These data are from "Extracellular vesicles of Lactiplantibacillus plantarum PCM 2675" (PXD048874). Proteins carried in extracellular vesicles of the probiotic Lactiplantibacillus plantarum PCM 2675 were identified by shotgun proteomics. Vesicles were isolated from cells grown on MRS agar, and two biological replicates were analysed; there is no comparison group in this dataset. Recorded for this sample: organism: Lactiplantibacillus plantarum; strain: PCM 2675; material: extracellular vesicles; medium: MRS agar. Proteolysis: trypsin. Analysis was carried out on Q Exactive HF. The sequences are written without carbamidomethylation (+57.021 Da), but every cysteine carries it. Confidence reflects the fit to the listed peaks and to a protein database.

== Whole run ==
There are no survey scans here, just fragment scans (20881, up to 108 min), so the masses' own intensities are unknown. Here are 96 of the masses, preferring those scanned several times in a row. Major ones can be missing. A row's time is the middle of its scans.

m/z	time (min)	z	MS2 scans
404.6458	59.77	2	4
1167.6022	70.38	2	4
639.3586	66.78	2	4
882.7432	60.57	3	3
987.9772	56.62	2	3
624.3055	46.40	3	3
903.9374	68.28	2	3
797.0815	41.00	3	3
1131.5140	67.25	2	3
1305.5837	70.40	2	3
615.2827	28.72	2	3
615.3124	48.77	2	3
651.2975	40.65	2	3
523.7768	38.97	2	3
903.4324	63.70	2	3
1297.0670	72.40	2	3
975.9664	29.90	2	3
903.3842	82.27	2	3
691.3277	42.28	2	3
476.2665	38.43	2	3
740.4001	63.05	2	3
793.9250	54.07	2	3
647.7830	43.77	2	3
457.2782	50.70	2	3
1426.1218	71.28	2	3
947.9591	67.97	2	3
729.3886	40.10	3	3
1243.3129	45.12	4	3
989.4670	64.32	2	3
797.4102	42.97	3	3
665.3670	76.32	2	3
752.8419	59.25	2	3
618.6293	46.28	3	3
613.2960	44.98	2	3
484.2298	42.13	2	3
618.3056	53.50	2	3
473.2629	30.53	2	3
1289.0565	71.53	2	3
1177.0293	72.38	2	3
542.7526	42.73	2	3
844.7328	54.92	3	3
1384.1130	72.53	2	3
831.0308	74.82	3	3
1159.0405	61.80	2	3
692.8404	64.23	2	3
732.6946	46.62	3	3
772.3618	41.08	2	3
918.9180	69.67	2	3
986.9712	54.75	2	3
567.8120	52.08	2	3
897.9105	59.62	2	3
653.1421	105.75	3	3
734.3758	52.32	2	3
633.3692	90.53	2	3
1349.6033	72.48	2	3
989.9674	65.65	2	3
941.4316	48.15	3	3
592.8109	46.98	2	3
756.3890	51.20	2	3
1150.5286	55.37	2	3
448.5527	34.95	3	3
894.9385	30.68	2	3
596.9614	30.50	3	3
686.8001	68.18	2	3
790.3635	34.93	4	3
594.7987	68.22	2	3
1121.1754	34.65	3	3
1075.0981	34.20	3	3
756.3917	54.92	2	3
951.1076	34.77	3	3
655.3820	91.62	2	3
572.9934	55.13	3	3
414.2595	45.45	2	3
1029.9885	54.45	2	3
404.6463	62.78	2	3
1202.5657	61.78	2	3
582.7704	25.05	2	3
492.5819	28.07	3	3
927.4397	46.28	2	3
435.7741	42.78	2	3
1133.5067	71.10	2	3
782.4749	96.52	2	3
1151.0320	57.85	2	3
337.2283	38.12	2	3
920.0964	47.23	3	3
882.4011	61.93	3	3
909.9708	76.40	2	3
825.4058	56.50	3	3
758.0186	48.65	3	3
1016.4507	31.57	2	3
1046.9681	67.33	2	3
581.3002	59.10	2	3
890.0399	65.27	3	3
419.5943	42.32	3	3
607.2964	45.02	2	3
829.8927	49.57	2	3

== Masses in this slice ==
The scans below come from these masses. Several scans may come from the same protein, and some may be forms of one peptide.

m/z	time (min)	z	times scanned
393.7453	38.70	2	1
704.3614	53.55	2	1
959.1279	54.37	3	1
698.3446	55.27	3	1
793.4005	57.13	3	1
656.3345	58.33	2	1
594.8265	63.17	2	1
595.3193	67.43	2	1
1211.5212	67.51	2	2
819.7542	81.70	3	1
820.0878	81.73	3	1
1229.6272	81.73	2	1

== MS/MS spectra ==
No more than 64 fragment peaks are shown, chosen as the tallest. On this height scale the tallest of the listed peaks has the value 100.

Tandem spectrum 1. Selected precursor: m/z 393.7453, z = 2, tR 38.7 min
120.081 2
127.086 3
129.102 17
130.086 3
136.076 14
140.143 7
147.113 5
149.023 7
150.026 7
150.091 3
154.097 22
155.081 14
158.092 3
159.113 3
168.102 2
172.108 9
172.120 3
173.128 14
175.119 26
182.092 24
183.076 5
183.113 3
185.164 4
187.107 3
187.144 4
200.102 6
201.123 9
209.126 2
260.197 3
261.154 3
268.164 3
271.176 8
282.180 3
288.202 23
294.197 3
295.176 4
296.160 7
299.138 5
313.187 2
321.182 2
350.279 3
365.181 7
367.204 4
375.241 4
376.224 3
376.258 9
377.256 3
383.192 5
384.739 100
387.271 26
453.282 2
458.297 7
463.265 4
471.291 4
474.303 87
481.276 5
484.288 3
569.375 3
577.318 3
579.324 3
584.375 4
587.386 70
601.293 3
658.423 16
Fragment matches: {"y1-NH3+": 158.092, "internal SV-CO": 159.113, "a2+": 172.108, "internal LS-CO": 173.128, "y1+": 175.119, "b2-H2O+": 182.092, "b2-NH3+": 183.076, "internal LS-H2O": 183.113, "internal SV": 187.107, "b2+": 200.102, "internal LS": 201.123, "y2-NH3+": 271.176, "y2+": 288.202, "y5++": 294.197, "b3-H2O+": 295.176, "b3-NH3+": 296.160, "b3+": 313.187, "b4-NH3+": 383.192, "parent-H2O++": 384.739, "y3+": 387.271, "y4+": 474.303, "b5-H2O+": 481.276, "y5-H2O+": 569.375, "y5+": 587.386, "y6+": 658.423}
Peptide: QALSVIR
P(correct): 0.99
Runners-up: nothing close

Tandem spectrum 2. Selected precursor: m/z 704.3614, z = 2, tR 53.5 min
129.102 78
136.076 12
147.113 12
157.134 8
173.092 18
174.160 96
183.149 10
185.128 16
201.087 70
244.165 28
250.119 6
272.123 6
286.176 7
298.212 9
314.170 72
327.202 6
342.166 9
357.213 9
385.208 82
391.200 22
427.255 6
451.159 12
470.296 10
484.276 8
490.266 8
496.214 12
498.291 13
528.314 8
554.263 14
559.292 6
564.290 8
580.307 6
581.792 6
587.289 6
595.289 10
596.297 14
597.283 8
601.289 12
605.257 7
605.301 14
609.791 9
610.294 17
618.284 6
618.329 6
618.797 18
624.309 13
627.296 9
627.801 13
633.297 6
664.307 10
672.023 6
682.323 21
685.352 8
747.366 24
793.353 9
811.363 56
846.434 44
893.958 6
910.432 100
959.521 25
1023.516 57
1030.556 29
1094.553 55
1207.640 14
Fragment matches: {"y1-H2O+": 129.102, "Y immonium": 136.076, "y1+": 147.113, "internal IA-CO": 157.134, "a2+": 173.092, "internal IA": 185.128, "b2+": 201.087, "y2+": 244.165, "a3+": 286.176, "internal IAI": 298.212, "b3+": 314.170, "y3-CH4SO+": 327.202, "a4+": 357.213, "b4+": 385.208, "y3+": 391.200, "internal EIAI": 427.255, "a5+": 470.296, "y4-CH4SO+": 490.266, "b5+": 498.291, "y4+": 554.263, "y5+": 682.323, "y6-CH4SO+": 747.366, "y6-H2O+": 793.353, "y6+": 811.363, "y7-CH4SO+": 846.434, "y7+": 910.432, "y8-CH4SO+": 959.521, "y8+": 1023.516, "y9-CH4SO+": 1030.556, "y9+": 1094.553, "y10+": 1207.640}
Peptide: AEIAIVEQYM[Oxidation]PK
P(correct): 0.99
Runners-up: nothing close

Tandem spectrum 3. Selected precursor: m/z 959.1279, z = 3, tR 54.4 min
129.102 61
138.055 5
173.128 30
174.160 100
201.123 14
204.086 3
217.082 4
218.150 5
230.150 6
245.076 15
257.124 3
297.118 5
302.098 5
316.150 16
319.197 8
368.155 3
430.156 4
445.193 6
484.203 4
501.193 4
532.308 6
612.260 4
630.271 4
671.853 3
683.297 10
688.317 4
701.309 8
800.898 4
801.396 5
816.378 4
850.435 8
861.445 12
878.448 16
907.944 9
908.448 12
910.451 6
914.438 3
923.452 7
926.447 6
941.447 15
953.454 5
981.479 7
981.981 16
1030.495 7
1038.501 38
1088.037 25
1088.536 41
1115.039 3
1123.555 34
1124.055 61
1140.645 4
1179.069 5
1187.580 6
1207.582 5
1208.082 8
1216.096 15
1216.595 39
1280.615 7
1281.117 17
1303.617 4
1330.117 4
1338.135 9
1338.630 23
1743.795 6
Fragment matches: {"a2+": 173.128, "b2+": 201.123, "y2+": 218.150, "internal GQA": 257.124, "internal DEG": 302.098, "b3+": 316.150, "y3+": 319.197, "internal DEGQ": 430.156, "b4+": 445.193, "b5-H2O+": 484.203, "y5+": 532.308, "b6-H2O+": 612.260, "b6+": 630.271, "y13++": 671.853, "b7-H2O+": 683.297, "b7+": 701.309, "y15++": 800.898, "y15++ isotope": 801.396, "y16++": 850.435, "y17++": 907.944, "y17++ isotope": 908.448, "parent-NH3+++": 953.454, "y18++": 981.479, "y18++ isotope": 981.981, "y19++": 1038.501, "y20++": 1088.037, "y20++ isotope": 1088.536, "y21-NH3++": 1115.039, "y21++": 1123.555, "y21++ isotope": 1124.055, "y11+": 1140.645, "y22-NH3++": 1179.069, "y22++": 1187.580, "y23-NH3++": 1207.582, "y23-NH3++ isotope": 1208.082, "y23++": 1216.096, "y23++ isotope": 1216.595, "y24++": 1280.615, "y24++ isotope": 1281.117, "y25++": 1338.135, "y25++ isotope": 1338.630}
Peptide: SLDEGQAVNFDVEESDRGPQAVNVTKA
P(correct): 0.99
Runners-up: nothing close

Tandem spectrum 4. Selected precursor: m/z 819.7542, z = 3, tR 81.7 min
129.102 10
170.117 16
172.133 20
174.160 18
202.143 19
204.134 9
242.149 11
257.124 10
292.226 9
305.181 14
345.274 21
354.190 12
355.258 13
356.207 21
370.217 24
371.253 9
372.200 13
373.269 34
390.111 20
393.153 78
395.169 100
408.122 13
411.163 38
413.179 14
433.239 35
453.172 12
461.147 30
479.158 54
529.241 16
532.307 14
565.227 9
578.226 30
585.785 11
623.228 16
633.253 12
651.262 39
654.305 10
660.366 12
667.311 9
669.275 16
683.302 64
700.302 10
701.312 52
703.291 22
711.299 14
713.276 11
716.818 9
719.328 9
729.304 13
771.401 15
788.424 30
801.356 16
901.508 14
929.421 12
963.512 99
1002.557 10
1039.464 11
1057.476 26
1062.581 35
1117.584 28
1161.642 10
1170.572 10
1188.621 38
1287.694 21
Fragment matches: {"y1-H2O+": 129.102, "y2+": 204.134, "b2+": 242.149, "y3+": 305.181, "y5+": 433.239, "internal SDEE": 461.147, "y6+": 532.307, "y7+": 660.366, "y8-NH3+": 771.401, "y8+": 788.424, "b7+": 801.356, "y9+": 901.508, "b8+": 929.421, "y10+": 1002.557, "b9-H2O+": 1039.464, "b9+": 1057.476, "y11+": 1117.584, "y12+": 1188.621, "y13+": 1287.694}
Peptide: QLSDEEVQQIVADTIQQVGATGK
P(correct): 0.99
Runners-up: nothing close

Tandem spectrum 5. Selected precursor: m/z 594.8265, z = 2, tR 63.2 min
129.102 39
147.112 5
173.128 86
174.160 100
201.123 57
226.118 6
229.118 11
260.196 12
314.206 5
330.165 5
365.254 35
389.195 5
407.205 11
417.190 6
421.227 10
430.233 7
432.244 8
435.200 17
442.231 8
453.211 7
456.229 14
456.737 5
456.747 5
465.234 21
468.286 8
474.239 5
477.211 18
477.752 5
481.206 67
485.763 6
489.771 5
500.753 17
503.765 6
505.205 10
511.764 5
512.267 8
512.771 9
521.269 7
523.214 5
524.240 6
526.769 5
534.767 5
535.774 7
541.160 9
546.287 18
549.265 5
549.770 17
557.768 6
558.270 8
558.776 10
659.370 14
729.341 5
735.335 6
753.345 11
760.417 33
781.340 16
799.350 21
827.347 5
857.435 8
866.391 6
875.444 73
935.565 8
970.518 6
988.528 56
Fragment matches: {"y1-H2O+": 129.102, "y1+": 147.112, "a2+": 173.128, "b2+": 201.123, "y2+": 260.196, "b3+": 314.206, "internal IDT": 330.165, "y4+": 432.244, "y9-H2O++": 485.763, "b5-H2O+": 512.267, "y5+": 546.287, "y6+": 659.370, "y7+": 760.417, "y8-H2O+": 857.435, "y8+": 875.444, "y9-H2O+": 970.518, "y9+": 988.528}
Peptide: SLIDTLNGDLK
P(correct): 0.98
Runners-up: nothing close

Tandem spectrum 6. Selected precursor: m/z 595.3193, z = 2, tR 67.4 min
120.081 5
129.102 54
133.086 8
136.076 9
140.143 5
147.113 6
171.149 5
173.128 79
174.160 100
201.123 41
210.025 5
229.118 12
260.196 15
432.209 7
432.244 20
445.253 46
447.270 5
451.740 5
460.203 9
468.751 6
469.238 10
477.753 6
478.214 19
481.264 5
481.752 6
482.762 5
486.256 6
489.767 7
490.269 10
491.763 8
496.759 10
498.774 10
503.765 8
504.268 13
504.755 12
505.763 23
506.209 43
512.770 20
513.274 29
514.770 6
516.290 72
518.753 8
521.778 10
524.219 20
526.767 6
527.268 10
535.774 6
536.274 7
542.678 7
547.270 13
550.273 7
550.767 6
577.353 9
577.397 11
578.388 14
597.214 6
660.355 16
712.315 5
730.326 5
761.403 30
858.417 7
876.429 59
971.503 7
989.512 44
Relative to scan 5, the neutral mass is about 0.99 Da heavier. Shared peaks include that scan's b2+, y1+, y2+ and y4+. Shifted by that mass: scan 5's y5+ to 547.270, y6+ to 660.355, y7+ to 761.403, y8+ to 876.429, y9+ to 989.512.
Fragment matches: {"y1-H2O+": 129.102, "y1+": 147.113, "a2+": 173.128, "b2+": 201.123, "y2+": 260.196, "y4+": 432.244, "y9-H2O++": 486.256, "y5+": 547.270, "y6+": 660.355, "y7+": 761.403, "y8-H2O+": 858.417, "y8+": 876.429, "y9-H2O+": 971.503, "y9+": 989.512}
Peptide: SLIDTLN[Deamidated]GDLK
P(correct): 0.95
Runners-up: nothing close

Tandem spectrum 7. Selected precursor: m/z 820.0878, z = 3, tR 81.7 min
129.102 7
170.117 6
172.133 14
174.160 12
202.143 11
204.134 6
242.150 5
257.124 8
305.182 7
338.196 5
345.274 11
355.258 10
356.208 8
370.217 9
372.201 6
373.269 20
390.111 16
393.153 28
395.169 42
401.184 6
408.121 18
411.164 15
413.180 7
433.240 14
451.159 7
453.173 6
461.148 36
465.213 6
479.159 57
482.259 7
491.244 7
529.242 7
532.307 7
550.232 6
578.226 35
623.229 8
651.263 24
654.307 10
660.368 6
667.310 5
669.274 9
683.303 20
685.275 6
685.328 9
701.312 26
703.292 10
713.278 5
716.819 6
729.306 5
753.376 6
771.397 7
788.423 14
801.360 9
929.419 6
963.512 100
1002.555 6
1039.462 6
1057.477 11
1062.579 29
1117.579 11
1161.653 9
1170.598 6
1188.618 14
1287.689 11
Fragment matches: {"y1-H2O+": 129.102, "y2+": 204.134, "b2+": 242.150, "y3+": 305.182, "y5+": 433.240, "y6+": 532.307, "y7+": 660.368, "y8-NH3+": 771.397, "y8+": 788.423, "b7+": 801.360, "b8+": 929.419, "y10+": 1002.555, "b9-H2O+": 1039.462, "b9+": 1057.477, "y11+": 1117.579, "y12-H2O+": 1170.598, "y12+": 1188.618, "y13+": 1287.689}
Peptide: QLSDEEVQQIVADTIQQVGATGK selected as M+1
P(correct): 0.99
Runners-up: nothing close

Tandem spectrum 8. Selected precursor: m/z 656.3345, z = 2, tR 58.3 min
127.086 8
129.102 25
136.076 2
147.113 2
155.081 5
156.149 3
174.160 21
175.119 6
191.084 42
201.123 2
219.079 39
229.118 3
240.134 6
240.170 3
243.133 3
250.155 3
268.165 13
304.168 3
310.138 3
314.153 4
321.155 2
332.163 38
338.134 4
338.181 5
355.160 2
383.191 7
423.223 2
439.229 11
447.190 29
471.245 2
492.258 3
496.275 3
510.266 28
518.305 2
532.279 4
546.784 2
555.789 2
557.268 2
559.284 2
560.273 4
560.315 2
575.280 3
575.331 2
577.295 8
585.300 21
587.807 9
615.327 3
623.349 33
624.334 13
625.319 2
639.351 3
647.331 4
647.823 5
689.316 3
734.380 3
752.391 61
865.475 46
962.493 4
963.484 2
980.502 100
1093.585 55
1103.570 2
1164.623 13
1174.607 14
Fragment matches: {"Y immonium": 136.076, "y1+": 175.119, "y2-NH3+": 321.155, "y2+": 338.181, "y3+": 439.229, "internal ALDM[Oxidation]": 447.190, "y4-H2O+": 492.258, "b5-CH4SO+": 496.275, "y4+": 510.266, "a5+": 532.279, "b5+": 560.273, "y5+": 623.349, "parent-CH4SO++": 624.334, "b6-CH4SO+": 625.319, "parent-H2O++": 647.331, "parent-NH3++": 647.823, "b6+": 689.316, "y6-H2O+": 734.380, "y6+": 752.391}
Peptide: LALDM[Oxidation]EIATYR
P(correct): 0.90
Runners-up: nothing close

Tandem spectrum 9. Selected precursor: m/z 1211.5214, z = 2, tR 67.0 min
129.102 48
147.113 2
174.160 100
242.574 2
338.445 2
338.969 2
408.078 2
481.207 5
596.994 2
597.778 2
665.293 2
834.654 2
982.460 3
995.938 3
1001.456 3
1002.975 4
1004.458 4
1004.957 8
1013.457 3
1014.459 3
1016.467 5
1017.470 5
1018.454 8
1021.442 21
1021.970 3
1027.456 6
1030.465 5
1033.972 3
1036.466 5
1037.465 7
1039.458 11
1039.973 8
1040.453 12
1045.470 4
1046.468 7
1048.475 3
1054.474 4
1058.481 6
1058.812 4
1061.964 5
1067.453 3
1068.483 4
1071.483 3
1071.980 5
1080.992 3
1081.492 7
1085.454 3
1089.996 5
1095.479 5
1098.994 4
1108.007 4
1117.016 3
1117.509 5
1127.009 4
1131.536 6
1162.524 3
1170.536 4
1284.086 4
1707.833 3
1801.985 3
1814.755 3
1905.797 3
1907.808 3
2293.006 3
Fragment matches: none
Peptide: unassigned

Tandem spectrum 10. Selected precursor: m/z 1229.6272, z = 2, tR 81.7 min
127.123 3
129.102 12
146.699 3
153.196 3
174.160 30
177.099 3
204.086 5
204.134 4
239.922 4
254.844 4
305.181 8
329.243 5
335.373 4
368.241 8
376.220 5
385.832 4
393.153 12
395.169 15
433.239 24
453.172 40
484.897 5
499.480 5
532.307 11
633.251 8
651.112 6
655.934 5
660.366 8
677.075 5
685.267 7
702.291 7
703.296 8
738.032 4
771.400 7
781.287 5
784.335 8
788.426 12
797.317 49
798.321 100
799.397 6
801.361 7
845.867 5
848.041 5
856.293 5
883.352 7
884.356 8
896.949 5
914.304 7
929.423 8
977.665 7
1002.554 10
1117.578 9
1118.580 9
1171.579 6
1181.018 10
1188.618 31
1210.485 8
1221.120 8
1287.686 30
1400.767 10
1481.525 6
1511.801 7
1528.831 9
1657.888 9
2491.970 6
Fragment matches: {"y1-H2O+": 129.102, "y2+": 204.134, "y3+": 305.181, "y4+": 376.220, "y5+": 433.239, "y6+": 532.307, "y7+": 660.366, "b6-NH3+": 685.267, "b6+": 702.291, "b6+ isotope": 703.296, "y8-NH3+": 771.400, "b7-NH3+": 784.335, "y8+": 788.426, "b7+": 801.361, "b8+": 929.423, "y10+": 1002.554, "y11+": 1117.578, "y11+ isotope": 1118.580, "y12+": 1188.618, "y13+": 1287.686, "y14+": 1400.767, "y15-NH3+": 1511.801, "y15+": 1528.831}
Peptide: QLSDEEVQQIVADTIQQVGATGK selected as M+1
P(correct): 0.99
Runners-up: nothing close

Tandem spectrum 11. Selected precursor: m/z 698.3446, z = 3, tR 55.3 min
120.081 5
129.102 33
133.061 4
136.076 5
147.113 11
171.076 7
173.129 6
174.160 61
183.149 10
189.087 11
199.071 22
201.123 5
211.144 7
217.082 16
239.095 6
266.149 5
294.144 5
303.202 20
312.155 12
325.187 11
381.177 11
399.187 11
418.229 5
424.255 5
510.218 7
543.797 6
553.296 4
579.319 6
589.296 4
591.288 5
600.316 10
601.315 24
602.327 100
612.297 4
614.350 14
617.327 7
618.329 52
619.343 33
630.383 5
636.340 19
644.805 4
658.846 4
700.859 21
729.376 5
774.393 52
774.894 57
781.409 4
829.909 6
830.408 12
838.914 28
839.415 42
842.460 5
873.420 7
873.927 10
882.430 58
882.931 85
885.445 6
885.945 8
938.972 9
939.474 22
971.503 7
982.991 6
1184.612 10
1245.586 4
Fragment matches: {"F immonium": 120.081, "y1-H2O+": 129.102, "y1+": 147.113, "a2+": 189.087, "b2-H2O+": 199.071, "b2+": 217.082, "y3+": 303.202, "b3-H2O+": 312.155, "b4-H2O+": 399.187, "y4+": 418.229, "y10++": 543.797, "y11++": 579.319, "y6+": 630.383, "y12++": 636.340, "y13++": 700.859, "y14++": 774.393, "y14++ isotope": 774.894, "y15-H2O++": 829.909, "y15-NH3++": 830.408, "y15++": 838.914, "y15++ isotope": 839.415, "y16-H2O++": 873.420, "y16-H2O++ isotope": 873.927, "y16++": 882.430, "y16++ isotope": 882.931, "y17++": 938.972}
Peptide: ESLSEFENAGRQDLVDGVK
P(correct): 0.99
Runners-up: nothing close

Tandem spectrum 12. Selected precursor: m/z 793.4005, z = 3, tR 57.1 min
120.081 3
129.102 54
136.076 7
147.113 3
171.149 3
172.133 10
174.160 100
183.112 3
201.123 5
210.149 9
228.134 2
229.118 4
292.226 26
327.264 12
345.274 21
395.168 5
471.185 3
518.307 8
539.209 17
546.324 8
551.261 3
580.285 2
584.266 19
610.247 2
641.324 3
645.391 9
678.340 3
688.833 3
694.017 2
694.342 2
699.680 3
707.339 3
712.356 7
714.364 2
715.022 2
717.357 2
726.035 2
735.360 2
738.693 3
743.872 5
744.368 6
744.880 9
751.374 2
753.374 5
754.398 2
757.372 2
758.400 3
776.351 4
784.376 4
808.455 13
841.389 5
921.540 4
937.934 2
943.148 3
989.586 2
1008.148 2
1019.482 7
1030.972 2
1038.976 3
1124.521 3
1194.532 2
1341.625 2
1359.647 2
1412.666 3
Fragment matches: none
Peptide: unknown

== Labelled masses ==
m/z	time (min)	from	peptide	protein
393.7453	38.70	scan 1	QALSVIR	Altered inheritance of mitochondria protein 41, mitochondrial (A0A0G9F8L8)
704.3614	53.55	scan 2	AEIAIVEQYM[Oxidation]PK	Altered inheritance of mitochondria protein 41, mitochondrial (A0A0G9F8L8)
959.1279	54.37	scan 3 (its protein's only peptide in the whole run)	SLDEGQAVNFDVEESDRGPQAVNVTKA	Cold shock protein CapB (A0A0G9F9N4) (rests on one peptide)
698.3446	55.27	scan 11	ESLSEFENAGRQDLVDGVK	Altered inheritance of mitochondria protein 41, mitochondrial (A0A0G9F8L8)
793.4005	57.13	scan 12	unlabelled	-
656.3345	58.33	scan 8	LALDM[Oxidation]EIATYR	-
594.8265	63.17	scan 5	SLIDTLNGDLK	Altered inheritance of mitochondria protein 41, mitochondrial (A0A0G9F8L8)
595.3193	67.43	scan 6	SLIDTLN[Deamidated]GDLK	Altered inheritance of mitochondria protein 41, mitochondrial (A0A0G9F8L8)
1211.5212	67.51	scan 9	unlabelled	-
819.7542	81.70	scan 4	QLSDEEVQQIVADTIQQVGATGK	Altered inheritance of mitochondria protein 41, mitochondrial (A0A0G9F8L8)
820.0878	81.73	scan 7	QLSDEEVQQIVADTIQQVGATGK selected as M+1	Altered inheritance of mitochondria protein 41, mitochondrial (A0A0G9F8L8)
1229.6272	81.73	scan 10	QLSDEEVQQIVADTIQQVGATGK selected as M+1	Altered inheritance of mitochondria protein 41, mitochondrial (A0A0G9F8L8)

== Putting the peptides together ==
- Scans 1, 2, 4, 5, 6, 7, 10 and 11: 5 peptides of Altered inheritance of mitochondria protein 41, mitochondrial (JH395_06975, A0A0G9F8L8, Lactiplantibacillus plantarum). These scans cover residues 2-12, 21-27 and 62-115 of its 147 residues.